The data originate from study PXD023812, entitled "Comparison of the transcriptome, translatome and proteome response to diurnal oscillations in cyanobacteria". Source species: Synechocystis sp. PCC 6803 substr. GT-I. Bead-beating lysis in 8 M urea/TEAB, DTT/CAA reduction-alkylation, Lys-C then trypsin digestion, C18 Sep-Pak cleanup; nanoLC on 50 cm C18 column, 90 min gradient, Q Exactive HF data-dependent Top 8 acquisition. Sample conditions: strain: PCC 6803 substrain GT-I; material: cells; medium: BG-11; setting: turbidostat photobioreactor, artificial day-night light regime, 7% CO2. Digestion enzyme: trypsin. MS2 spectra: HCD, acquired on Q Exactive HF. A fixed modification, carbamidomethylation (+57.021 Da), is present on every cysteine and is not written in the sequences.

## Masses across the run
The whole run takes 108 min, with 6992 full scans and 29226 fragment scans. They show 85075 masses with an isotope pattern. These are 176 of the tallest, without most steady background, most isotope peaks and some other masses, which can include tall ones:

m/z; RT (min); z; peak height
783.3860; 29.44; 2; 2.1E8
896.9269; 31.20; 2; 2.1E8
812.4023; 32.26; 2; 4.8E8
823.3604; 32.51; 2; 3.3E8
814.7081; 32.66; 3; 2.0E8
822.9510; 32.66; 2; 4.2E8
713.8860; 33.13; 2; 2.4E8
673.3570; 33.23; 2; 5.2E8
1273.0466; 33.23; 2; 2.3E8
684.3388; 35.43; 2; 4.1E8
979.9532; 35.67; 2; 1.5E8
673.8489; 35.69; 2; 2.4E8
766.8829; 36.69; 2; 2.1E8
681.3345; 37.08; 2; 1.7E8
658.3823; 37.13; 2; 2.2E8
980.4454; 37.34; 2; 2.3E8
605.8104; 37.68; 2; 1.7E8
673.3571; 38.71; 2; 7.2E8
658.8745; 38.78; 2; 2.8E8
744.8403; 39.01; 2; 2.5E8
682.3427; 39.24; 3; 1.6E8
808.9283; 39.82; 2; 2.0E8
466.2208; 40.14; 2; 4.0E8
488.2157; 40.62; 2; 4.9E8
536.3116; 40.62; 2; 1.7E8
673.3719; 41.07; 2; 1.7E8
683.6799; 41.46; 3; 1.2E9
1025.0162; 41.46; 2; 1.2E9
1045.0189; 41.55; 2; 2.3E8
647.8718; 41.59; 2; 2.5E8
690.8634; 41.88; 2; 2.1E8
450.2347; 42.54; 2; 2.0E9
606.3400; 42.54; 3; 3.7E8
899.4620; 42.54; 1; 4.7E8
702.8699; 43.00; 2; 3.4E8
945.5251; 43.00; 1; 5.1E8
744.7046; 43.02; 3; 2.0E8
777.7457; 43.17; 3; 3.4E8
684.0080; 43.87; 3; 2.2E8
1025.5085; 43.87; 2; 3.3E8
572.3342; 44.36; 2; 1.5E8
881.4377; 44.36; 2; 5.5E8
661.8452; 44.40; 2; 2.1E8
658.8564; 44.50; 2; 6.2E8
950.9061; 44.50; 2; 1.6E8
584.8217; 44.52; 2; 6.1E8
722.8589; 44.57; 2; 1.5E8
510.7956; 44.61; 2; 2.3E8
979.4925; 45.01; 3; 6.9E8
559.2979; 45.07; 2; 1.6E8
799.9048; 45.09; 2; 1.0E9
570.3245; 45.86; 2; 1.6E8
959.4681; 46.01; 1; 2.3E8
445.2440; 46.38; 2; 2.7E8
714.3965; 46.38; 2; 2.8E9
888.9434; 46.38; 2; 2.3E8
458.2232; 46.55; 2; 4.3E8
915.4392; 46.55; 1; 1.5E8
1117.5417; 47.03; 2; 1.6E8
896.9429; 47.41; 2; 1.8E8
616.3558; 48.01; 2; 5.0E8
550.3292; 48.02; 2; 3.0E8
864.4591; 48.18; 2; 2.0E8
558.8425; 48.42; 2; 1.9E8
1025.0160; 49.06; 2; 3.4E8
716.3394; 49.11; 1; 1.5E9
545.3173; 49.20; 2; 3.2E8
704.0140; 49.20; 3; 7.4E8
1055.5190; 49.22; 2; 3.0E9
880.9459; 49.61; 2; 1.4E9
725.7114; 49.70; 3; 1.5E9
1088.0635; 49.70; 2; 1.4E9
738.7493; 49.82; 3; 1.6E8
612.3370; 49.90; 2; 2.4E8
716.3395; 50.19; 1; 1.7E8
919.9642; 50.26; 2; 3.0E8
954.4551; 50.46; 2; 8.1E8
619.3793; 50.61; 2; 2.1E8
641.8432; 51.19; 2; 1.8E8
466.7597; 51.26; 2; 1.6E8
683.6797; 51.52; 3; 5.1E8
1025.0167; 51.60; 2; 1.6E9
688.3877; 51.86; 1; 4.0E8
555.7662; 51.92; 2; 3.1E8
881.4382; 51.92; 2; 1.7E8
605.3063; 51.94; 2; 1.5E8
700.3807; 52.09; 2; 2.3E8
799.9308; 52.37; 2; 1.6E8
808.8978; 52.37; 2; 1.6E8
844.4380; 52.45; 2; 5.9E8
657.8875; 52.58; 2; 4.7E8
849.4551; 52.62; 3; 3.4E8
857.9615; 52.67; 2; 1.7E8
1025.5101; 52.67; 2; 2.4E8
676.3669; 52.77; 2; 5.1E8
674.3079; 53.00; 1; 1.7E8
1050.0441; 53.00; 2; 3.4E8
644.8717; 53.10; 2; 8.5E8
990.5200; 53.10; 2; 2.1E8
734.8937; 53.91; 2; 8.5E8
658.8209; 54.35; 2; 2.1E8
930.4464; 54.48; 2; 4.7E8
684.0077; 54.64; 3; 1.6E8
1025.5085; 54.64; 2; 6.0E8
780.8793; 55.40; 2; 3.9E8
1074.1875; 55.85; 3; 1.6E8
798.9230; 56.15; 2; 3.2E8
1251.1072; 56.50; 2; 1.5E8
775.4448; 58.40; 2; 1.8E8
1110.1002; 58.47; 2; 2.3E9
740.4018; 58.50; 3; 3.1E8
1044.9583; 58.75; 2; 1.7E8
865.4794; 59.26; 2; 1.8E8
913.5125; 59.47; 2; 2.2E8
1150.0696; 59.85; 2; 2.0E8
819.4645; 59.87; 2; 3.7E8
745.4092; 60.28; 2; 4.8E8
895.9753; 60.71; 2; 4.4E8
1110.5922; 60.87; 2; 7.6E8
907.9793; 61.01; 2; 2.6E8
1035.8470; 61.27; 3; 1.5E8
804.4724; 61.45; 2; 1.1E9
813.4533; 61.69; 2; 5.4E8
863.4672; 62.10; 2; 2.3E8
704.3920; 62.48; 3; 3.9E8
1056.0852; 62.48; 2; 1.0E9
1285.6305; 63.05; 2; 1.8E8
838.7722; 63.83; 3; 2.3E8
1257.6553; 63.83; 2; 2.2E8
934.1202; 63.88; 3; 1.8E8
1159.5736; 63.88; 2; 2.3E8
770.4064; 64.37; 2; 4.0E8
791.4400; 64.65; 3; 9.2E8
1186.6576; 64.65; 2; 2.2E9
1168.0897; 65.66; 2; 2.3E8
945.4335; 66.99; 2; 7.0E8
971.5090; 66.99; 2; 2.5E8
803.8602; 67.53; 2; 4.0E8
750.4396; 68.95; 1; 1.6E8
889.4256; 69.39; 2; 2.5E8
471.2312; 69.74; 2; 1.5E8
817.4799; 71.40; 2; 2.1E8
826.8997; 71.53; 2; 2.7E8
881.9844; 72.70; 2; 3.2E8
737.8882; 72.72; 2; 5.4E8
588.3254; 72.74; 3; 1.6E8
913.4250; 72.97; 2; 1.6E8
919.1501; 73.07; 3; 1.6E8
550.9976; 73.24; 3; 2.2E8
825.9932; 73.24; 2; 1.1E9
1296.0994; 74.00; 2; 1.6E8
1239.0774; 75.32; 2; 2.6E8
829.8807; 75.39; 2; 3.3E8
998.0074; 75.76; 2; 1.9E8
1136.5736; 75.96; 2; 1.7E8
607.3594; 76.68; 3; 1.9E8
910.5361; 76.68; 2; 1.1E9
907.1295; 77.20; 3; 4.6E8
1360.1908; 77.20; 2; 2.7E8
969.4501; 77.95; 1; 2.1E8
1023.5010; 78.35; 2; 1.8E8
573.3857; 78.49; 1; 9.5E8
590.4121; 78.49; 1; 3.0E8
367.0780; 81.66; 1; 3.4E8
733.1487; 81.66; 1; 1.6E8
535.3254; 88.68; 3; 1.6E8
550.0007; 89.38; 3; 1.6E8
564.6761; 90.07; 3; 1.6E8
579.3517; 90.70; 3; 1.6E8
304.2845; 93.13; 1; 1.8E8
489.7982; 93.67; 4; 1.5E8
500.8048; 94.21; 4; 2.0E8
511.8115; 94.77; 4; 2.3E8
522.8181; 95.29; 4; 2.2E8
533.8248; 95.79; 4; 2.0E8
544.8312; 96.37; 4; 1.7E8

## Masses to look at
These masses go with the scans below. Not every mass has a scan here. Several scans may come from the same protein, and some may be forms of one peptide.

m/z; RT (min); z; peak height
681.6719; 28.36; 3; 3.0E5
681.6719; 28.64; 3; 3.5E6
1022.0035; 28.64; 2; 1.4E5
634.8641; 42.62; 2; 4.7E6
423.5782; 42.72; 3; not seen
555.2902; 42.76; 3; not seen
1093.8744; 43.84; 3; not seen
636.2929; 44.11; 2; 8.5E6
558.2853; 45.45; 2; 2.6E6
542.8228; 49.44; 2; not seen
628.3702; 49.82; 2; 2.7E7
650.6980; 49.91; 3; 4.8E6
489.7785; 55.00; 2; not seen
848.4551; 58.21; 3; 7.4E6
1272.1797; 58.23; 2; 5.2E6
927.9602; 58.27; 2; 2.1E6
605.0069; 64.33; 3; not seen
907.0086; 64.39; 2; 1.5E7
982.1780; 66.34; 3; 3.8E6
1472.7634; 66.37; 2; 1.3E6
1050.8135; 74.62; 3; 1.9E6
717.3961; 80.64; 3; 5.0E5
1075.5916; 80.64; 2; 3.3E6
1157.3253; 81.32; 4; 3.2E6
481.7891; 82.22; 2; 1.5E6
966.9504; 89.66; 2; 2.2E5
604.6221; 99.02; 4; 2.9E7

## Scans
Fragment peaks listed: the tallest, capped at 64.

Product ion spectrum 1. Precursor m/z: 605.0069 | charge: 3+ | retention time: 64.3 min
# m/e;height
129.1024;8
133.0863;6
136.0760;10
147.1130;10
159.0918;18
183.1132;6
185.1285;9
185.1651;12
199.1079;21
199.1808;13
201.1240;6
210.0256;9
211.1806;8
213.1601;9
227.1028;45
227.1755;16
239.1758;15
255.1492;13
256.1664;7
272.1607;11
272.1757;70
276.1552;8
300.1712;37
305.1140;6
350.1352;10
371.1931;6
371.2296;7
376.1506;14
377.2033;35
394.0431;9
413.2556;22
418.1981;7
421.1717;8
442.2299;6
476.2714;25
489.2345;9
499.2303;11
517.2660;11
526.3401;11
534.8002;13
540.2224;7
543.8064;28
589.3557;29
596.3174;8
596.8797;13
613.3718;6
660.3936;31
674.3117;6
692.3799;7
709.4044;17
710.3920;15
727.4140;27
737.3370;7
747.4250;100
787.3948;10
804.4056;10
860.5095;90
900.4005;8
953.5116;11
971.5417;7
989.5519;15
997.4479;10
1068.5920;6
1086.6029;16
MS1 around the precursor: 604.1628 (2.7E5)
Peaks accounted for: {"147.1130": "y1 +K", "276.1552": "y2 +E", "377.2033": "y3 +T", "476.2714": "y4 +V", "589.3557": "y5 +L", "660.3936": "y6 +A", "747.4250": "y7 +S", "860.5095": "y8 +L", "989.5519": "y9 +E", "1086.6029": "y10 +P", "543.8064": "y10++", "300.1712": "b2 +WI", "413.2556": "b3 +L", "526.3401": "b4 +L", "613.3718": "b5 +S", "727.4140": "b6 +N", "953.5116": "b8 +PE", "129.1024": "y1-H2O", "971.5417": "y9-H2O", "1068.5920": "y10-H2O", "534.8002": "y10-H2O++", "709.4044": "b6-H2O", "710.3920": "b6-NH3", "272.1757": "a2", "183.1132": "int LS-H2O", "185.1285": "int AL", "185.1651": "int LV-CO", "199.1079": "int PE-CO", "199.1808": "int IL-CO", "201.1240": "int LS", "213.1601": "int LV", "227.1028": "int PE", "227.1755": "int IL", "272.1607": "int LSA", "371.2296": "int SALV", "159.0918": "immonium W"}
Proposed sequence: WILLSNPELSALVTEK [firm, 99%]

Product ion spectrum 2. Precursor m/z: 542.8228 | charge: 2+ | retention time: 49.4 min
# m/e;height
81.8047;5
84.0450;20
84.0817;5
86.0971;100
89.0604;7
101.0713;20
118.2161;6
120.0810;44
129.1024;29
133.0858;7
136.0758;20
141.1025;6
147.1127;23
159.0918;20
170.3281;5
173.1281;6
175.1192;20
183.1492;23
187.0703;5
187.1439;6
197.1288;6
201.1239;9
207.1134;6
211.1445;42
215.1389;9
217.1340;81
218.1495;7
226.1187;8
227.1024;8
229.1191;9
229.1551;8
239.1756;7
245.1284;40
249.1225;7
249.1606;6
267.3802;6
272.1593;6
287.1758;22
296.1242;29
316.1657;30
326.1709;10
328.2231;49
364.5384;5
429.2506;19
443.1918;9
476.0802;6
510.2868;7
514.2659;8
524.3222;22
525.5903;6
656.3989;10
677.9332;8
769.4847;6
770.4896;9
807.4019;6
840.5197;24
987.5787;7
Peaks accounted for: {"147.1127": "y1 +K", "218.1495": "y2 +A", "272.1593": "y5++ +PVE", "656.3989": "y6 +I", "769.4847": "y7 +L", "840.5197": "y8 +A", "987.5787": "y9 +F", "245.1284": "b2 +PF", "316.1657": "b3 +A", "429.2506": "b4 +L", "129.1024": "y1-H2O", "201.1239": "y2-NH3", "524.3222": "b5-H2O", "217.1340": "a2", "183.1492": "int IP-CO", "197.1288": "int PV", "211.1445": "int IP", "229.1191": "int VE", "326.1709": "int PVE", "84.0450": "immonium E-H2O", "84.0817": "immonium K-NH3", "86.0971": "immonium L/I", "120.0810": "immonium F"}
Proposed sequence: PFALIPVEAK [firm, 99%]

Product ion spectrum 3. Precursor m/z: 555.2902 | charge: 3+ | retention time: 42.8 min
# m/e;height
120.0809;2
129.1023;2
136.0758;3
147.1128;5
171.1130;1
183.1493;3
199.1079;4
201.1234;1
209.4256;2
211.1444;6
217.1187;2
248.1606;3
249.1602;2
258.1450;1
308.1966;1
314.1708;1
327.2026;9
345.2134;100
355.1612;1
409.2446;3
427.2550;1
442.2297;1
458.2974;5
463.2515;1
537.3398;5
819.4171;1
Peaks accounted for: {"147.1128": "y1 +K", "463.2515": "y5", "129.1023": "y1-H2O", "258.1450": "y3-NH3", "249.1602": "a2", "136.0758": "immonium Y"}
Proposed sequence: IYPAADLSEQISTAGK [tentative, 60%]

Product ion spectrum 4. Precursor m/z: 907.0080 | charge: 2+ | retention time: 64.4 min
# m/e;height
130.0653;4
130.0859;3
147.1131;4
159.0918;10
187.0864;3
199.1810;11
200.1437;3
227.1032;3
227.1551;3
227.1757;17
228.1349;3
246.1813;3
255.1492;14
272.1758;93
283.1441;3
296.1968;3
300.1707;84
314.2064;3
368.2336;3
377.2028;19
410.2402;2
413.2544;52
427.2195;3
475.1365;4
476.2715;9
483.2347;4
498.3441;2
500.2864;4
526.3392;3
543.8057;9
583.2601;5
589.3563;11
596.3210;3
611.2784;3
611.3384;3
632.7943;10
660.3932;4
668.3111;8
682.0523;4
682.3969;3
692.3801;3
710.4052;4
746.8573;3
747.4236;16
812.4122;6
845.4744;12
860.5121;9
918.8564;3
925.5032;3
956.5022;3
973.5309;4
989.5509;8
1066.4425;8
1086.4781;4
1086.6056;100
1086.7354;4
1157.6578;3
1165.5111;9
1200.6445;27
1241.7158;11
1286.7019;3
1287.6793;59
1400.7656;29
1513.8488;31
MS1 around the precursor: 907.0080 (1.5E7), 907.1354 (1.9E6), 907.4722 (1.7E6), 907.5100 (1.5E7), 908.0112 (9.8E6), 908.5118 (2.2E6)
The same neutral mass as scan 1, in a different charge state and at about the same time. Shared peaks include that scan's y4, y5, y6, y7, y8, y9, y10 and y10++.
Peaks accounted for: {"147.1131": "y1 +K", "377.2028": "y3 +TE", "476.2715": "y4 +V", "589.3563": "y5 +L", "660.3932": "y6 +A", "747.4236": "y7 +S", "860.5121": "y8 +L", "989.5509": "y9 +E", "1086.6056": "y10 +P", "543.8057": "y10++", "1200.6445": "y11 +N", "1287.6793": "y12 +S", "1400.7656": "y13 +L", "1513.8488": "y14 +L", "300.1707": "b2 +WI", "413.2544": "b3 +L", "526.3392": "b4 +L", "130.0859": "y1-NH3", "272.1758": "a2", "498.3441": "a4", "199.1810": "int IL-CO", "227.1032": "int PE", "227.1757": "int IL", "296.1968": "int LLS-H2O", "314.2064": "int LLS", "427.2195": "int PELS", "611.3384": "int PELSAL", "159.0918": "immonium W"}
Proposed sequence: WILLSNPELSALVTEK [firm, 99%]

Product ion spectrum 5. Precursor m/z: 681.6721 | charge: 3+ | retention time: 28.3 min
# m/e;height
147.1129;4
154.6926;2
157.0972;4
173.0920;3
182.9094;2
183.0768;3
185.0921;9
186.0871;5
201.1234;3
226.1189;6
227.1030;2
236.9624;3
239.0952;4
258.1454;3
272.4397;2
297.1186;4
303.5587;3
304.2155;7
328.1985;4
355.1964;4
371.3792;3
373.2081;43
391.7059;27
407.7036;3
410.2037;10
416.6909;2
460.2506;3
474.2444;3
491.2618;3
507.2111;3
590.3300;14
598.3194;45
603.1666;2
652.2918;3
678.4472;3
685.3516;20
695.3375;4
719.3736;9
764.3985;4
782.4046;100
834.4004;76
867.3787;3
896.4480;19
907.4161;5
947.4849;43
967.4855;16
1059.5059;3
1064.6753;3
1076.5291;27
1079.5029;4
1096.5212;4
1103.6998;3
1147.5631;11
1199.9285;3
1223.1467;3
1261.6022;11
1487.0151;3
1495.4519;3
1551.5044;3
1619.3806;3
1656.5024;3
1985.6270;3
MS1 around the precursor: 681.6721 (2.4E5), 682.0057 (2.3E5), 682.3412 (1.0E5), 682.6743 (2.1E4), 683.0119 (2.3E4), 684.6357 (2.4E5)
Peaks accounted for: {"147.1129": "y1 +K", "373.2081": "y3 +PE", "598.3194": "y5 +PQ", "685.3516": "y6 +S", "782.4046": "y7 +P", "391.7059": "y7++", "896.4480": "y8 +N", "967.4855": "y9 +A", "1096.5212": "y10 +E", "328.1985": "b3 +KAQ", "491.2618": "b4 +Y", "590.3300": "b5 +V", "719.3736": "b6 +E", "834.4004": "b7 +D", "947.4849": "b8 +I", "474.2444": "b8++", "1076.5291": "b9 +E", "1147.5631": "b10 +A", "1261.6022": "b11 +N", "258.1454": "y2-H2O", "355.1964": "y3-H2O", "764.3985": "y7-H2O", "1079.5029": "y10-NH3", "1059.5059": "b9-NH3", "157.0972": "int PS-CO", "185.0921": "int PS", "186.0871": "int AN", "226.1189": "int PQ", "227.1030": "int PE", "410.2037": "int PSPQ", "507.2111": "int YVED"}
Proposed sequence: KAQYVEDIEANPSPQPEK [firm, 99%]

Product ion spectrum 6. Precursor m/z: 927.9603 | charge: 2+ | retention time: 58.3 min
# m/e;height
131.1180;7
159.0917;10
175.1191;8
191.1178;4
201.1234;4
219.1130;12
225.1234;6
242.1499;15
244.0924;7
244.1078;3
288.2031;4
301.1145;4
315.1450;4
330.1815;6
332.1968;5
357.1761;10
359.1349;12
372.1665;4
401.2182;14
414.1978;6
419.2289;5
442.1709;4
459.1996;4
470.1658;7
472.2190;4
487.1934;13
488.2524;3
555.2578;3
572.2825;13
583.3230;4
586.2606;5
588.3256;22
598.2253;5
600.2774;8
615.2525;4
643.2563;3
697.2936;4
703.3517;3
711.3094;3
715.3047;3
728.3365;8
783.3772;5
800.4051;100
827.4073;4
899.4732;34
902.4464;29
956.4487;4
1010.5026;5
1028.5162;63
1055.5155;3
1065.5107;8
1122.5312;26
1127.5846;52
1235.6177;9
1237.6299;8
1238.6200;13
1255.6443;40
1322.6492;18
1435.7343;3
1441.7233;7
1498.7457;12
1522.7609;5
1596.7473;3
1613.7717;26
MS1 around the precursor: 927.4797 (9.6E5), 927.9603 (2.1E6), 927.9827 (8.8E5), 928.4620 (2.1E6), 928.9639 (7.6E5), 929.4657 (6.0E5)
Peaks accounted for: {"175.1191": "y1 +R", "288.2031": "y2 +L", "588.3256": "y4 +NW", "703.3517": "y5 +D", "800.4051": "y6 +P", "899.4732": "y7 +V", "1028.5162": "y8 +E", "1127.5846": "y9 +V", "1255.6443": "y10 +Q", "1441.7233": "y11 +W", "1498.7457": "y12 +G", "1613.7717": "y13 +D", "242.1499": "b2 +IQ", "357.1761": "b3 +D", "414.1978": "b4 +G", "600.2774": "b5 +W", "728.3365": "b6 +Q", "827.4073": "b7 +V", "956.4487": "b8 +E", "1055.5155": "b9 +V", "783.3772": "y6-NH3", "1010.5026": "y8-H2O", "1237.6299": "y10-H2O", "1238.6200": "y10-NH3", "1596.7473": "y13-NH3", "225.1234": "b2-NH3", "711.3094": "b6-NH3", "572.2825": "a5", "244.0924": "int QD", "244.1078": "int GW", "301.1145": "int QDG", "315.1450": "int WQ", "359.1349": "int DGW", "372.1665": "int GWQ", "487.1934": "int QDGW", "159.0917": "immonium W"}
Proposed sequence: IQDGWQVEVPDNWLR [firm, 99%]
Likely also present: FALSLSLGYPSEAEELK, 2+, precursor 927.48. Ions: b2 219.1130, b3 332.1968, b4 419.2289, y8 902.4464, y9 1065.5107, y10 1122.5312, y11 1235.6177, y12 1322.6492, y13 1435.7343, y14 1522.7609

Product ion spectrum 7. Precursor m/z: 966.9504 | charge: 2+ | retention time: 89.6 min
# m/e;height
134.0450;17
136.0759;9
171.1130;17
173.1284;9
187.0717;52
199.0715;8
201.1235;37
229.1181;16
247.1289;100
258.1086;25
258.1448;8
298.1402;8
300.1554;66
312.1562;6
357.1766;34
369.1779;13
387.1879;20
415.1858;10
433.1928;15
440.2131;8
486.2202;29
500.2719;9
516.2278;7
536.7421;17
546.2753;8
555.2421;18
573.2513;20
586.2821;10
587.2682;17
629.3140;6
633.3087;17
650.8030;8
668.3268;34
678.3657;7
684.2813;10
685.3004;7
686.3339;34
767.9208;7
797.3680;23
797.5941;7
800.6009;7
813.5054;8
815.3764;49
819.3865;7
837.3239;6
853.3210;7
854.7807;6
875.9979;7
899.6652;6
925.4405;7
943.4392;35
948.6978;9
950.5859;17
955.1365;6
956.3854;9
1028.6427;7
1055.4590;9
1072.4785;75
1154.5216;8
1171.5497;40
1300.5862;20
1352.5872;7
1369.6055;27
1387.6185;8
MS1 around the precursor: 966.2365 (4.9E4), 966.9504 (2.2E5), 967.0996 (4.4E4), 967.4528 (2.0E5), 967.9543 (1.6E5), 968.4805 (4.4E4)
Peaks accounted for: {"134.0450": "y1 +D", "247.1289": "y2 +L", "433.1928": "y4 +GE", "546.2753": "y5 +L", "633.3087": "y6 +S", "229.1181": "b2 +N[Deamidated]L", "357.1766": "b3 +Q", "486.2202": "b4 +E", "573.2513": "b5 +S", "686.3339": "b6 +L", "815.3764": "b7 +E", "943.4392": "b8 +Q", "1072.4785": "b9 +E", "1171.5497": "b10 +V", "1300.5862": "b11 +E", "1387.6185": "b12 +S", "415.1858": "y4-H2O", "555.2421": "b5-H2O", "668.3268": "b6-H2O", "797.3680": "b7-H2O", "1055.4590": "b9-NH3", "1154.5216": "b10-NH3", "1369.6055": "b12-H2O", "201.1235": "a2", "171.1130": "int LG", "187.0717": "int GE", "258.1086": "int QE", "258.1448": "int SLG", "300.1554": "int LGE", "387.1879": "int ESLG"}
Proposed sequence: N[Deamidated]LQESLEQEVESLGELD [good, 95%]

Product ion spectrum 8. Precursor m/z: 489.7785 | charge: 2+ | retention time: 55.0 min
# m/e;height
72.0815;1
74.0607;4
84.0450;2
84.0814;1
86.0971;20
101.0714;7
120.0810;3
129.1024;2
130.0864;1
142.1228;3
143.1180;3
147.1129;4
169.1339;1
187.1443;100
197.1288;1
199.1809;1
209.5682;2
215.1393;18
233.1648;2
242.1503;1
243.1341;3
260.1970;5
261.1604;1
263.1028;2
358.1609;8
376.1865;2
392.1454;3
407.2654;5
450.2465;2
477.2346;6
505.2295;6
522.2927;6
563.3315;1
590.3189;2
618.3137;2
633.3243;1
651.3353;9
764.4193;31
Peaks accounted for: {"147.1129": "y1 +K", "260.1970": "y2 +L", "407.2654": "y3 +F", "522.2927": "y4 +D", "651.3353": "y5 +E", "764.4193": "y6 +L", "215.1393": "b2 +TI", "129.1024": "y1-H2O", "130.0864": "y1-NH3", "633.3243": "y5-H2O", "197.1288": "b2-H2O", "74.0607": "a1", "187.1443": "a2", "233.1648": "int FL-CO", "243.1341": "int LE", "261.1604": "int FL", "263.1028": "int DF", "358.1609": "int LED", "376.1865": "int DFL", "392.1454": "int EDF", "505.2295": "int LEDF", "84.0450": "immonium E-H2O", "84.0814": "immonium K-NH3", "86.0971": "immonium L/I", "120.0810": "immonium F"}
Proposed sequence: TILEDFLK [firm, 99%]

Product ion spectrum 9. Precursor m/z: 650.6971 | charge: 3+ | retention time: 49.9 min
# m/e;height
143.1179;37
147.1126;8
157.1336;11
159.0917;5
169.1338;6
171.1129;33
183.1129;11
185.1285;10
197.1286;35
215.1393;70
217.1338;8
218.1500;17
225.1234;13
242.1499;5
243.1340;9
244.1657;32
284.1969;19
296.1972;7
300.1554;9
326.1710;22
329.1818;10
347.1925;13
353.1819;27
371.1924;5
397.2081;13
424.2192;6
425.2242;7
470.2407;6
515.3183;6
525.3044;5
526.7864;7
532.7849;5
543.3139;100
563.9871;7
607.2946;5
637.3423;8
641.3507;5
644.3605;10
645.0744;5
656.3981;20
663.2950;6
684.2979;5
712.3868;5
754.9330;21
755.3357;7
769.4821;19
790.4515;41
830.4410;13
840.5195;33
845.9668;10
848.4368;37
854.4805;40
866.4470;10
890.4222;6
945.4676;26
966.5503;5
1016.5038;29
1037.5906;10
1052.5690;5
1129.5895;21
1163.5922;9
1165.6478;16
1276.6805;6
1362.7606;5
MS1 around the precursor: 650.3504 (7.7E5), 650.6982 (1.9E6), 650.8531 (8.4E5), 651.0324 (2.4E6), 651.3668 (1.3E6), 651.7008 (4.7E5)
Against scan 2, this peptide measures about 865.44 Da heavier. The peaks in common include scan 2's y1, y2, y6, y7 and y8.
Peaks accounted for: {"147.1126": "y1 +K", "218.1500": "y2 +A", "347.1925": "y3 +E", "543.3139": "y5 +PV", "656.3981": "y6 +I", "769.4821": "y7 +L", "840.5195": "y8 +A", "754.9330": "y14++", "790.4515": "y15++ +A", "854.4805": "y16++ +Q", "243.1340": "b2 +EI", "371.1924": "b3 +Q", "866.4470": "b8", "329.1818": "y3-H2O", "525.3044": "y5-H2O", "845.9668": "y16-NH3++", "225.1234": "b2-H2O", "353.1819": "b3-H2O", "424.2192": "b4-H2O", "637.3423": "b6-H2O", "848.4368": "b8-H2O", "1163.5922": "b11-H2O", "1276.6805": "b12-H2O", "215.1393": "a2", "157.1336": "int AL-CO", "169.1338": "int PV-CO", "185.1285": "int AL", "197.1286": "int PV", "242.1499": "int IQ", "300.1554": "int VEA", "326.1710": "int PVE", "397.2081": "int PVEA", "425.2242": "int GRPN"}
Proposed sequence: EIQAGRPNPFALIPVEAK [firm, 99%]
Likely also present: AVLADWEASIPK, 2+, precursor 650.35. Ions: b2 171.1129, y2 244.1657, b3 284.1969, y5 515.3183, y6 644.3605, y7 830.4410, y8 945.4676, y9 1016.5038, y10 1129.5895

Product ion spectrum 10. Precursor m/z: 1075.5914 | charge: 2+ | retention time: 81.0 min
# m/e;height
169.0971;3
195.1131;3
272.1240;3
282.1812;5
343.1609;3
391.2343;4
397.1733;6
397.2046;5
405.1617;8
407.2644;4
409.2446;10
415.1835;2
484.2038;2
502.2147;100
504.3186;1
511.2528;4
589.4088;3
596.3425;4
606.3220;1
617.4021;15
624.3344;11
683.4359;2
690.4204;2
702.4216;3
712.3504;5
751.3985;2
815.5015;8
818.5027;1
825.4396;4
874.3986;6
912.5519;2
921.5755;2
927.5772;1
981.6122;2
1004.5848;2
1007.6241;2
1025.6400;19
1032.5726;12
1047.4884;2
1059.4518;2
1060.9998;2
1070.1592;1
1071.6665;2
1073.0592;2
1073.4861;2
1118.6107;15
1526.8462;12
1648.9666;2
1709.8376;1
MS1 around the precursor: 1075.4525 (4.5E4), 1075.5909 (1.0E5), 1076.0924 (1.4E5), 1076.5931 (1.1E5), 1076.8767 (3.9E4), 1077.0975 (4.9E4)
Peaks accounted for: {"405.1617": "y4", "502.2147": "y5 +P", "712.3504": "y7 +PI", "825.4396": "y8 +L", "1118.6107": "y11 +PPV", "1526.8462": "y15", "272.1240": "b3 +DVG", "343.1609": "b4 +A", "511.2528": "b6 +PA", "624.3344": "b7 +L", "1032.5726": "b11", "1648.9666": "b17", "484.2038": "y5-H2O", "606.3220": "b7-H2O", "596.3425": "a7", "169.0971": "int AP", "195.1131": "int PP", "282.1812": "int PAL", "397.1733": "int PPSD", "407.2644": "int PPVL", "409.2446": "int PPLT", "504.3186": "int PPVLP", "617.4021": "int PPVLPI"}
Proposed sequence: DVGAPALPPLTPPVLPIPPSDS [good, 90%]

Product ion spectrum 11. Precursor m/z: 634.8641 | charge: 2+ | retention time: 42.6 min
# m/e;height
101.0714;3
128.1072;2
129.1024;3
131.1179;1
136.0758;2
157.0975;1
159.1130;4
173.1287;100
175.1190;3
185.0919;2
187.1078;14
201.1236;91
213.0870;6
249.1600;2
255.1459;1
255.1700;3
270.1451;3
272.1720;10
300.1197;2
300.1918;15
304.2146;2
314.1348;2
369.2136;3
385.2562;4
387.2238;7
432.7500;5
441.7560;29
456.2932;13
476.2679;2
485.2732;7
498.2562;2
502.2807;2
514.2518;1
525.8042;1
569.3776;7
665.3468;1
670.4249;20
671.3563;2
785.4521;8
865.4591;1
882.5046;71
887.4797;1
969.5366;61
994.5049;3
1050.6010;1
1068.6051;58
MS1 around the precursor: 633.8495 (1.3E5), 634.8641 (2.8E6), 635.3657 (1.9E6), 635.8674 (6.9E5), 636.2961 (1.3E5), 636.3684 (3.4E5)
Peaks accounted for: {"175.1190": "y1 +R", "272.1720": "y2 +P", "385.2562": "y3 +L", "456.2932": "y4 +A", "569.3776": "y5 +I", "670.4249": "y6 +T", "785.4521": "y7 +D", "882.5046": "y8 +P", "441.7560": "y8++", "969.5366": "y9 +S", "485.2732": "y9++", "1068.6051": "y10 +V", "201.1236": "b2 +TV", "300.1918": "b3 +V", "387.2238": "b4 +S", "255.1459": "y2-NH3", "432.7500": "y8-H2O++", "476.2679": "y9-H2O++", "1050.6010": "y10-H2O", "525.8042": "y10-H2O++", "369.2136": "b4-H2O", "173.1287": "a2", "157.0975": "int SP-CO", "159.1130": "int VS-CO", "185.0919": "int SP", "187.1078": "int VS", "213.0870": "int PD", "300.1197": "int SPD", "314.1348": "int PDT", "498.2562": "int PDTIA"}
Proposed sequence: TVVSPDTIALPR [firm, 99%]

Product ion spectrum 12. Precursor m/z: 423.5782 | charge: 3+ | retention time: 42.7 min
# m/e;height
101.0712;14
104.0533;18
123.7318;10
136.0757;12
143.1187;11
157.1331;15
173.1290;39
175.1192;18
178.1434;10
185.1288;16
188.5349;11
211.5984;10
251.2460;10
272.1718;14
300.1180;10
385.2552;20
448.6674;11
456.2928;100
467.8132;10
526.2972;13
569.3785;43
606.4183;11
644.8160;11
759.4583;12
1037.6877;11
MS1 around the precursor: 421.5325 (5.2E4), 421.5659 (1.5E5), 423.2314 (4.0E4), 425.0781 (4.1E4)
The same neutral mass as scan 11, at another charge and at about the same time. Recurring here: scan 11's y1, y2, y3, y4 and y5.
Peaks accounted for: {"175.1192": "y1 +R", "272.1718": "y2 +P", "385.2552": "y3 +L", "456.2928": "y4 +A", "569.3785": "y5 +I", "526.2972": "y10-NH3++", "173.1290": "a2", "157.1331": "int IA-CO", "185.1288": "int IA", "300.1180": "int SPD"}
Proposed sequence: TVVSPDTIALPR [good, 90%]

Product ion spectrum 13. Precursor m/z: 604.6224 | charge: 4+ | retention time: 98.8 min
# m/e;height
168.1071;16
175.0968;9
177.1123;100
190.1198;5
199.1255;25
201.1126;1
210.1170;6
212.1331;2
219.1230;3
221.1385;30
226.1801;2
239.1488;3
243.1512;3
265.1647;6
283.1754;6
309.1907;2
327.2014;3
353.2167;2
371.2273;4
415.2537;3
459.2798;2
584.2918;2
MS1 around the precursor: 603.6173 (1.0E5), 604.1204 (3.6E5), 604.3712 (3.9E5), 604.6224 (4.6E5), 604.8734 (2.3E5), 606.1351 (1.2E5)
Peaks accounted for: none made
Proposed sequence: unassigned

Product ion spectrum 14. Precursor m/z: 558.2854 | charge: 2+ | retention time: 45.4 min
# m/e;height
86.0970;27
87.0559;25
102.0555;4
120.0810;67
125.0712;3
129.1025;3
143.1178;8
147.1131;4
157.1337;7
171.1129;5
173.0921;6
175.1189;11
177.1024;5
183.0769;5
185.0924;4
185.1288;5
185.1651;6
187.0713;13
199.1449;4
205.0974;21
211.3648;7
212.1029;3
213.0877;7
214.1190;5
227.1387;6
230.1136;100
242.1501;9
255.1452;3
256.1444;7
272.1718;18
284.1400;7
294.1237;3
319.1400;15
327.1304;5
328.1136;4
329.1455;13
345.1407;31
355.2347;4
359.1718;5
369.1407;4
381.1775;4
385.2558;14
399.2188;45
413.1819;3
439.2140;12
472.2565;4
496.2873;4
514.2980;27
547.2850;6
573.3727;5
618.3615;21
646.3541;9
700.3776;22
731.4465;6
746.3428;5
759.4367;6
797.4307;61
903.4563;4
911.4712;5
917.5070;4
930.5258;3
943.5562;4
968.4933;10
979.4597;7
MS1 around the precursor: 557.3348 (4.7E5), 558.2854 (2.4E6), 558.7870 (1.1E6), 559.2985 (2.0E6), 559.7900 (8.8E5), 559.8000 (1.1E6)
Peaks accounted for: {"175.1189": "y1 +R", "272.1718": "y2 +P", "385.2558": "y3 +I", "514.2980": "y4 +E", "700.3776": "y5 +W", "797.4307": "y6 +P", "399.2188": "y6++", "911.4712": "y7 +N", "968.4933": "y8 +G", "205.0974": "b2 +FG", "319.1400": "b3 +N", "255.1452": "y2-NH3", "496.2873": "y4-H2O", "177.1024": "a2", "212.1029": "int NP", "256.1444": "int PW-CO", "284.1400": "int PW", "413.1819": "int PWE", "86.0970": "immonium L/I", "87.0559": "immonium N", "102.0555": "immonium E", "120.0810": "immonium F"}
Proposed sequence: FGNPWEIPR [firm, 99%]
Likely also present: AVALLVVTGDR, 2+, precursor 557.33. Ions: b2 171.1129, b3 242.1501, b4 355.2347, y5 547.2850, y6 646.3541, y7 759.4367, y9 943.5562

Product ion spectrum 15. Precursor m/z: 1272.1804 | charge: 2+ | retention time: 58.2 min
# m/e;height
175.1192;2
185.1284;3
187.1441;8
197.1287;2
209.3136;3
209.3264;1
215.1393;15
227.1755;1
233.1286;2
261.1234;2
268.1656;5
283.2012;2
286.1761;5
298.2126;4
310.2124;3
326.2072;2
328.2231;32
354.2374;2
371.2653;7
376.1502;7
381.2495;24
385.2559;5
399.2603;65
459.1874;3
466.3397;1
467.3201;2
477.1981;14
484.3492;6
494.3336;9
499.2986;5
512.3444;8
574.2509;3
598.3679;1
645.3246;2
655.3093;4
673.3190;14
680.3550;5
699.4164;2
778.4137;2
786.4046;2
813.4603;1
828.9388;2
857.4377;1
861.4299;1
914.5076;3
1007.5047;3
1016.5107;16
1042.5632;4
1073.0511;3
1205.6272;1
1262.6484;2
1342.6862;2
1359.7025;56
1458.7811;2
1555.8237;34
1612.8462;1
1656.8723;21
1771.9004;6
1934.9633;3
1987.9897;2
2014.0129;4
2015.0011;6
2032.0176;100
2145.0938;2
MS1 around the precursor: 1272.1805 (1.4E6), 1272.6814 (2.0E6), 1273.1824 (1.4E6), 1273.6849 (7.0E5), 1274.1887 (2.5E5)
Peaks accounted for: {"175.1192": "y1 +R", "385.2559": "y3 +PL", "499.2986": "y4 +N", "598.3679": "y5 +V", "699.4164": "y6 +T", "813.4603": "y7 +N", "914.5076": "y8 +T", "1042.5632": "y9 +Q", "1205.6272": "y10 +Y", "1262.6484": "y11 +G", "1359.7025": "y12 +P", "680.3550": "y12++", "1458.7811": "y13 +V", "1555.8237": "y14 +P", "778.4137": "y14++", "1656.8723": "y15 +T", "828.9388": "y15++", "1771.9004": "y16 +D", "1934.9633": "y17 +Y", "2032.0176": "y18 +P", "1016.5107": "y18++", "2145.0938": "y19 +I", "1073.0511": "y19++", "215.1393": "b2 +TI", "328.2231": "b3 +L", "399.2603": "b4 +A", "512.3444": "b5 +I", "1342.6862": "y12-NH3", "2014.0129": "y18-H2O", "2015.0011": "y18-NH3", "1007.5047": "y18-H2O++", "197.1287": "b2-H2O", "310.2124": "b3-H2O", "381.2495": "b4-H2O", "494.3336": "b5-H2O", "187.1441": "a2", "371.2653": "a4", "484.3492": "a5", "185.1284": "int LA", "227.1755": "int IL", "233.1286": "int PY-CO", "261.1234": "int PY", "298.2126": "int ILA", "376.1502": "int PYD", "477.1981": "int PYDT", "574.2509": "int PYDTP", "673.3190": "int PYDTPV"}
Proposed sequence: TILAIPYDTPVPGYQTNTVNPLR [firm, 99%]

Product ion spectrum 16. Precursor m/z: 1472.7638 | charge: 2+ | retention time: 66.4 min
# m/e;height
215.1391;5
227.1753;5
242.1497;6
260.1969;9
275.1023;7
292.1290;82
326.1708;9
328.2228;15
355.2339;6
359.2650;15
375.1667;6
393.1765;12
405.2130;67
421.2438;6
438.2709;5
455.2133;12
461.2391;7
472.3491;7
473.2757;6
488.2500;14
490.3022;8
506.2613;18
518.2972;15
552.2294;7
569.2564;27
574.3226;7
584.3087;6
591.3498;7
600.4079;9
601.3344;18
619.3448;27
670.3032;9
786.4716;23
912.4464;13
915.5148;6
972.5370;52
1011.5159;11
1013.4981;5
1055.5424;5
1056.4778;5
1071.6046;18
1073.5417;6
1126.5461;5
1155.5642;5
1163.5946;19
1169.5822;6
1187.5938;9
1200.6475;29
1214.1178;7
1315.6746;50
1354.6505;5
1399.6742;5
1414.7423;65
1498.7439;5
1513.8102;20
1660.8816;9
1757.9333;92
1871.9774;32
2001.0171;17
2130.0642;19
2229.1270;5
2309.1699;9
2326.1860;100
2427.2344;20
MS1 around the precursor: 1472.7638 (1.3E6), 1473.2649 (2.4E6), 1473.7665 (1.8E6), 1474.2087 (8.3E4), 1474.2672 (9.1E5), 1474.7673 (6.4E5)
Peaks accounted for: {"260.1969": "y2 +LK", "359.2650": "y3 +V", "472.3491": "y4 +I", "600.4079": "y5 +Q", "786.4716": "y7 +GE", "915.5148": "y8 +E", "972.5370": "y9 +G", "1071.6046": "y10 +V", "1200.6475": "y11 +E", "1315.6746": "y12 +D", "1414.7423": "y13 +V", "1513.8102": "y14 +V", "1660.8816": "y15 +F", "1757.9333": "y16 +P", "1871.9774": "y17 +N", "2001.0171": "y18 +E", "2130.0642": "y19 +E", "2229.1270": "y20 +V", "2326.1860": "y21 +P", "1163.5946": "y21++", "2427.2344": "y22 +T", "1214.1178": "y22++", "292.1290": "b2 +YQ", "405.2130": "b3 +L", "518.2972": "b4 +L", "619.3448": "b5 +T", "1073.5417": "b9", "1187.5938": "b10 +N", "2309.1699": "y21-NH3", "275.1023": "b2-NH3", "601.3344": "b5-H2O", "1055.5424": "b9-H2O", "1169.5822": "b10-H2O", "490.3022": "a4", "591.3498": "a5", "215.1391": "int LT", "227.1753": "int LL", "242.1497": "int QL", "326.1708": "int PVE", "328.2228": "int LLT", "355.2339": "int QLL", "455.2133": "int PVEE", "461.2391": "int FVVD", "569.2564": "int PVEEN"}
Proposed sequence: YQLLTPVEENPFVVDEVGEGEQIVLK [firm, 99%]

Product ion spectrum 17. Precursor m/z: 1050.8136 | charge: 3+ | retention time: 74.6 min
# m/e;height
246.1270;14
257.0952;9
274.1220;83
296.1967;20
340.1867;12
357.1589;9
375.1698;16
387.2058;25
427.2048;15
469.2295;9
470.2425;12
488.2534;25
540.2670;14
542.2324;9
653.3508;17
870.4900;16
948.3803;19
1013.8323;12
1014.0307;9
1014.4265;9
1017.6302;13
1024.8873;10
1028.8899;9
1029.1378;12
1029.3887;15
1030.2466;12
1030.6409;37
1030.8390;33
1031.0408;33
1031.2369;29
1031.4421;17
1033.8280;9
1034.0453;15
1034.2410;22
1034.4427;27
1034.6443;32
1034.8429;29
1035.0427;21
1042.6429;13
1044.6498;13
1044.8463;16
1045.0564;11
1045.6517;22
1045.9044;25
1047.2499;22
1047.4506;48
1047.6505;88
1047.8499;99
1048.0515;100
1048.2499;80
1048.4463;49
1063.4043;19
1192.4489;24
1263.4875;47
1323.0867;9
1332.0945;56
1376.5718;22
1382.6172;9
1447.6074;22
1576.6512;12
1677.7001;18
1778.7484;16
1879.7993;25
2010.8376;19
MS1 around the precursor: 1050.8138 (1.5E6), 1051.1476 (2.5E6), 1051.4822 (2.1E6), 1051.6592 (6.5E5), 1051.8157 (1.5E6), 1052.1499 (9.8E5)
Peaks accounted for: {"427.2048": "y3 +HDR", "542.2324": "y4 +D", "948.3803": "y7 +YQD", "1063.4043": "y8 +D", "1192.4489": "y9 +E", "1263.4875": "y10 +A", "1376.5718": "y11 +L", "1447.6074": "y12 +A", "1576.6512": "y13 +E", "1677.7001": "y14 +T", "1778.7484": "y15 +T", "1879.7993": "y16 +T", "2010.8376": "y17 +M", "1332.0945": "y23++", "1382.6172": "y24++ +T", "274.1220": "b2 +LC", "387.2058": "b3 +L", "488.2534": "b4 +T", "1323.0867": "y23-H2O++", "470.2425": "b4-H2O", "246.1270": "a2", "340.1867": "int PEL", "357.1589": "int CLT-H2O", "375.1698": "int CLT", "469.2295": "int PELE", "540.2670": "int PELEA", "653.3508": "int PELEAL"}
Proposed sequence: LCLTPELEALMTTTEALAEDYQDDHDR [firm, 99%]

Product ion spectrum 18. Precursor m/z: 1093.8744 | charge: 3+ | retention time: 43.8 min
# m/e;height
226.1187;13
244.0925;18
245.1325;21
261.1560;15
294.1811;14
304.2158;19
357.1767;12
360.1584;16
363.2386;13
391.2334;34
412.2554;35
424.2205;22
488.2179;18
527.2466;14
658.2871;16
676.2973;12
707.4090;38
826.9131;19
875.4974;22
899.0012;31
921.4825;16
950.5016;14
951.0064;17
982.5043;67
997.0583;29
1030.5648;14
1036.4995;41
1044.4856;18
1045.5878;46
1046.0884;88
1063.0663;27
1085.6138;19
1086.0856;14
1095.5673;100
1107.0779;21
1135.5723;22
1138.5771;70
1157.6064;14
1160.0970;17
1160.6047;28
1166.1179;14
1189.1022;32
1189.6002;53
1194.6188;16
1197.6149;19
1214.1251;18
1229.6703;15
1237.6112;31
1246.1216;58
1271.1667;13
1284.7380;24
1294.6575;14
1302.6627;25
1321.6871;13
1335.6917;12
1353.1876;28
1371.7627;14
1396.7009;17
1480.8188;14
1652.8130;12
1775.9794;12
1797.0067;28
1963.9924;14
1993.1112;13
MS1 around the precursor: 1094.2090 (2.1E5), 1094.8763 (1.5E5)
Peaks accounted for: {"1194.6188": "y11", "1652.8130": "y15", "826.9131": "y15++", "1963.9924": "y18 +PTI", "982.5043": "y18++", "1138.5771": "y21++ +SPQ", "1189.1022": "y22++ +T", "1246.1216": "y23++ +N", "1302.6627": "y24++ +L", "1353.1876": "y25++ +T", "1396.7009": "y26++ +S", "245.1325": "b2 +MI", "360.1584": "b3 +D", "488.2179": "b4 +Q", "676.2973": "b6 +ST", "950.5016": "y18-CH4SO++", "1214.1251": "y23-CH4SO++", "1237.6112": "y23-NH3++", "658.2871": "b6-H2O", "357.1767": "int IDQ", "424.2205": "int PQPT", "951.0064": "y18-CH4SO++ iso1", "1189.6002": "y22++ iso1"}
Proposed sequence: MIDQSTLNTSPQPTITIEDDRTGM[Oxidation]SVATLK [good, 90%]

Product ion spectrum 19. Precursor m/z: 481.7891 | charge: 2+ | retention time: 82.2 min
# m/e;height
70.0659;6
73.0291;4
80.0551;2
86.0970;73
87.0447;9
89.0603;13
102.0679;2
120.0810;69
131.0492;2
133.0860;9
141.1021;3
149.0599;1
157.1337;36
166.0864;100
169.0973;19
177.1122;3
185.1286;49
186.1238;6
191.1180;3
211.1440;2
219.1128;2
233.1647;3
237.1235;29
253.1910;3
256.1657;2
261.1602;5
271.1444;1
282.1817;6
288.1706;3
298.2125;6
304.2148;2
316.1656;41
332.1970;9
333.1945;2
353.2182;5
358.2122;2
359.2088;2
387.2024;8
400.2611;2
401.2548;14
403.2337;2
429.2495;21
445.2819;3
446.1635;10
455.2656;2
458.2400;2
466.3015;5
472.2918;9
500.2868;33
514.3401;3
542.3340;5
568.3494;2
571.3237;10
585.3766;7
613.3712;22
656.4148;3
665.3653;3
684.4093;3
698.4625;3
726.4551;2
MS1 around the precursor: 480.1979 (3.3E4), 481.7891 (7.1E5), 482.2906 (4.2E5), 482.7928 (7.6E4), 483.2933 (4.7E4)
Peaks accounted for: none made
Proposed sequence: unidentified

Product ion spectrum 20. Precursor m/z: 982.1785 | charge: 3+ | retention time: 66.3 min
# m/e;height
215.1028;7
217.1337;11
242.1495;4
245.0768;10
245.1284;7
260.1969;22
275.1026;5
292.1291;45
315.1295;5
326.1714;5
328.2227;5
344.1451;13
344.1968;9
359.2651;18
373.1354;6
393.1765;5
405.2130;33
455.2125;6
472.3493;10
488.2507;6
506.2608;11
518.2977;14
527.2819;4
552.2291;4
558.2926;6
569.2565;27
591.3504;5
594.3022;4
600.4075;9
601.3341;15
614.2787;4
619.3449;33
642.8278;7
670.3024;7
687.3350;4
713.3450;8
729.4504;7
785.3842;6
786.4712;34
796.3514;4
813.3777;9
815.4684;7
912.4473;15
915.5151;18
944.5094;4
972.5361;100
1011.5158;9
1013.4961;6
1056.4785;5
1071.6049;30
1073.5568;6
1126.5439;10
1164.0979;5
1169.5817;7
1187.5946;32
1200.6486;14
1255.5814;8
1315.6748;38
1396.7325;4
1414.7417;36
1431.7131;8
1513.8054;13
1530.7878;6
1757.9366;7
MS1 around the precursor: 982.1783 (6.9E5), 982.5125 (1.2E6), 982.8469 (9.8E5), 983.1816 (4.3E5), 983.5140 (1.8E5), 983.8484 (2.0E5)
The same neutral mass as scan 16, in a different charge state and at about the same time. The peaks in common include that scan's y8, y9, y10, y11, y12, y13, y14 and y16.
Peaks accounted for: {"260.1969": "y2 +LK", "359.2651": "y3 +V", "472.3493": "y4 +I", "600.4075": "y5 +Q", "729.4504": "y6 +E", "786.4712": "y7 +G", "915.5151": "y8 +E", "972.5361": "y9 +G", "1071.6049": "y10 +V", "1200.6486": "y11 +E", "1315.6748": "y12 +D", "1414.7417": "y13 +V", "1513.8054": "y14 +V", "1757.9366": "y16 +PF", "292.1291": "b2 +YQ", "405.2130": "b3 +L", "518.2977": "b4 +L", "619.3449": "b5 +T", "815.4684": "b7 +PV", "944.5094": "b8 +E", "1073.5568": "b9 +E", "1187.5946": "b10 +N", "1431.7131": "b12 +PF", "1530.7878": "b13 +V", "1396.7325": "y13-H2O", "275.1026": "b2-NH3", "601.3341": "b5-H2O", "1169.5817": "b10-H2O", "591.3504": "a5", "215.1028": "int VD", "217.1337": "int PF-CO", "242.1495": "int QL", "245.0768": "int DE", "245.1284": "int PF", "315.1295": "int GEQ", "326.1714": "int PVE", "328.2227": "int LLT", "344.1451": "int VDE", "344.1968": "int PFV", "373.1354": "int EEN", "455.2125": "int PVEE", "558.2926": "int PFVVD", "569.2565": "int PVEEN", "687.3350": "int PFVVDE"}
Proposed sequence: YQLLTPVEENPFVVDEVGEGEQIVLK [firm, 99%]

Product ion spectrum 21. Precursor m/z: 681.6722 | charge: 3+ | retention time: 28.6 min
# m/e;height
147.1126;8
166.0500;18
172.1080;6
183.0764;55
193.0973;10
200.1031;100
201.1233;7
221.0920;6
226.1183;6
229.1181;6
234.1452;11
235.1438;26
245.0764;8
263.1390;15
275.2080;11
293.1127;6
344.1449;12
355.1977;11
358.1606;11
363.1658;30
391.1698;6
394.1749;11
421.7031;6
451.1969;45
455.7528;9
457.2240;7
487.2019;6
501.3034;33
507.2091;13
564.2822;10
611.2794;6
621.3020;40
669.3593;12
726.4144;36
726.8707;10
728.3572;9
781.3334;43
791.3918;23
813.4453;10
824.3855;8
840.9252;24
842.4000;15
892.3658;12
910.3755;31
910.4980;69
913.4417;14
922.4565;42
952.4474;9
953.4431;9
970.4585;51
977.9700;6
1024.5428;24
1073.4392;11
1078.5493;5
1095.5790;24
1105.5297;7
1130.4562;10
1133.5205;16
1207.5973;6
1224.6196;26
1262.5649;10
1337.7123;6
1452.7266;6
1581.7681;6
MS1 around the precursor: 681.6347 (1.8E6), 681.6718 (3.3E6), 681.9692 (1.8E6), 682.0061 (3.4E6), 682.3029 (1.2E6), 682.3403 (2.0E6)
Peaks accounted for: {"147.1126": "y1 +K", "275.2080": "y2 +K", "501.3034": "y4 +PE", "726.4144": "y6 +PQ", "813.4453": "y7 +S", "910.4980": "y8 +P", "455.7528": "y8++", "1024.5428": "y9 +N", "1095.5790": "y10 +A", "1224.6196": "y11 +E", "1337.7123": "y12 +I", "669.3593": "y12++", "1452.7266": "y13 +D", "726.8707": "y13++", "1581.7681": "y14 +E", "791.3918": "y14++", "840.9252": "y15++ +V", "922.4565": "y16++ +Y", "200.1031": "b2 +AQ", "363.1658": "b3 +Y", "1133.5205": "b10", "355.1977": "y6-NH3++", "1078.5493": "y10-NH3", "1207.5973": "y11-NH3", "977.9700": "y17-NH3++", "183.0764": "b2-NH3", "172.1080": "a2", "201.1233": "int VE-CO", "226.1183": "int PQ", "229.1181": "int VE", "235.1438": "int YV-CO", "263.1390": "int YV", "358.1606": "int EDI", "487.2019": "int EDIE", "507.2091": "int YVED"}
Proposed sequence: AQYVEDIEANPSPQPEKK [firm, 99%]
Likely also present: EDVREVNAGYECGIGCSK, 3+, precursor 681.64. Ions: y2 234.1452, b2 245.0764, b3 344.1449, y3 394.1749, y4 451.1969, y5 564.2822, y6 621.3020, b6 728.3572, y7 781.3334, b7 842.4000, y8 910.3755, b8 913.4417, b9 970.4585, y9 1073.4392, y10 1130.4562, b11 1262.5649

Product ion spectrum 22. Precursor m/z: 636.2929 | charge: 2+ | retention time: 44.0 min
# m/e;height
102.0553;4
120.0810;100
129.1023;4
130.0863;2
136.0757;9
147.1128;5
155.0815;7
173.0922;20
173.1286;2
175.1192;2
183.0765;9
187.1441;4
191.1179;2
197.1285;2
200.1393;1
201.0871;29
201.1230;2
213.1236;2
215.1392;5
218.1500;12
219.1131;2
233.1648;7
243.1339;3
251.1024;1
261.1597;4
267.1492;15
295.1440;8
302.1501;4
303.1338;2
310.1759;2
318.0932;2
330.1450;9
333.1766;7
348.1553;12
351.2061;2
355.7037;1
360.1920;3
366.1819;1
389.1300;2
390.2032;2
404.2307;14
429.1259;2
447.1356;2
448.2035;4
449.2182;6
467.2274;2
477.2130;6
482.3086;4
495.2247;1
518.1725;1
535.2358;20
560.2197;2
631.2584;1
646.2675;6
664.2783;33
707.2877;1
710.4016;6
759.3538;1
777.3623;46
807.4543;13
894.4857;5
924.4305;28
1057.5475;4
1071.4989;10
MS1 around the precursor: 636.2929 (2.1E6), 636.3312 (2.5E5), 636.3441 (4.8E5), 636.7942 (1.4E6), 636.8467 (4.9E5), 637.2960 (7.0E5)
Peaks accounted for: {"147.1128": "y1 +K", "218.1500": "y2 +A", "333.1766": "y3 +D", "448.2035": "y4 +D", "535.2358": "y5 +S", "664.2783": "y6 +E", "777.3623": "y7 +L", "924.4305": "y8 +F", "1071.4989": "y9 +F", "201.0871": "b2 +EA", "348.1553": "b3 +F", "495.2247": "b4 +F", "129.1023": "y1-H2O", "130.0863": "y1-NH3", "200.1393": "y2-H2O", "201.1230": "y2-NH3", "646.2675": "y6-H2O", "759.3538": "y7-H2O", "183.0765": "b2-H2O", "330.1450": "b3-H2O", "477.2130": "b4-H2O", "102.0553": "a1", "173.0922": "a2", "467.2274": "a4", "191.1179": "int AF-CO", "215.1392": "int LE-CO", "219.1131": "int AF", "233.1648": "int FL-CO", "243.1339": "int LE", "261.1597": "int FL", "267.1492": "int FF-CO", "295.1440": "int FF", "318.0932": "int SDD", "366.1819": "int AFF", "389.1300": "int SDDA", "390.2032": "int FLE", "447.1356": "int ESDD", "120.0810": "immonium F"}
Proposed sequence: EAFFLESDDAK [firm, 99%]

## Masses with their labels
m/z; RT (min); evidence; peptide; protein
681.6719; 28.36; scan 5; KAQYVEDIEANPSPQPEK; Sll1911 protein (P73253)
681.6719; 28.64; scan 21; AQYVEDIEANPSPQPEKK; Sll1911 protein (P73253)
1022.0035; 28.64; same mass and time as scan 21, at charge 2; AQYVEDIEANPSPQPEKK; Sll1911 protein (P73253)
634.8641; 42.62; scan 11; TVVSPDTIALPR; thrS
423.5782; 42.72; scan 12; TVVSPDTIALPR; thrS
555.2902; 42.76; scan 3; IYPAADLSEQISTAGK (uncertain); glgP, if the peptide is right
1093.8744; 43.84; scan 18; MIDQSTLNTSPQPTITIEDDRTGM[Oxidation]SVATLK; glgP
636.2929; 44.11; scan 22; EAFFLESDDAK; Sll1911 protein (P73253)
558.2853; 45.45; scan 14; FGNPWEIPR; glgP
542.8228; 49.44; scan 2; PFALIPVEAK; Sll1949 protein (P73819)
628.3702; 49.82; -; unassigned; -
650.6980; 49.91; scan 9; EIQAGRPNPFALIPVEAK; Sll1949 protein (P73819)
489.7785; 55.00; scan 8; TILEDFLK; thrS
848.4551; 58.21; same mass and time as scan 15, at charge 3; TILAIPYDTPVPGYQTNTVNPLR; glgP
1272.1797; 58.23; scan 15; TILAIPYDTPVPGYQTNTVNPLR; glgP
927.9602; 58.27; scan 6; IQDGWQVEVPDNWLR; glgP
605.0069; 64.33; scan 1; WILLSNPELSALVTEK; glgP
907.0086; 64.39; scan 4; WILLSNPELSALVTEK; glgP
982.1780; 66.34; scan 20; YQLLTPVEENPFVVDEVGEGEQIVLK; Sll1033 protein (P72756)
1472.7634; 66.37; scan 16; YQLLTPVEENPFVVDEVGEGEQIVLK; Sll1033 protein (P72756)
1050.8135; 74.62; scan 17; LCLTPELEALMTTTEALAEDYQDDHDR; Slr0443 protein (P74379)
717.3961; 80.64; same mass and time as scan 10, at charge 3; DVGAPALPPLTPPVLPIPPSDS; Sll1949 protein (P73819)
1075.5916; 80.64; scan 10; DVGAPALPPLTPPVLPIPPSDS; Sll1949 protein (P73819)
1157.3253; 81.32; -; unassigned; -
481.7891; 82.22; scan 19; unassigned; -
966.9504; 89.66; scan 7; N[Deamidated]LQESLEQEVESLGELD; Slr0443 protein (P74379)
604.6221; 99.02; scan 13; unassigned; -

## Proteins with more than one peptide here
- Scans 1, 4, 6, 14, 15 and 18: 5 peptides of Alpha-1,4 glucan phosphorylase (glgP, P73546). These scans cover residues 13-42, 184-207, 239-261 and 502-517 of its 855 residues. Scan 3 may belong here too.
- Scans 2, 9 and 10: 3 peptides of Sll1949 protein (sll1949, P73819). These scans cover residues 77-94 and 226-247 of its 247 residues.
- Scans 5, 21 and 22: 3 peptides of Sll1911 protein (sll1911, P73253). These scans cover residues 11-40 of its 128 residues.
- Scans 7 and 17: 2 peptides of Slr0443 protein (slr0443, P74379). These scans cover residues 25-51 and 109-125 of its 125 residues.
- Scans 8, 11 and 12: 2 peptides of Threonine--tRNA ligase (thrS, Q55806). These scans cover residues 4-15 and 230-237 of its 603 residues.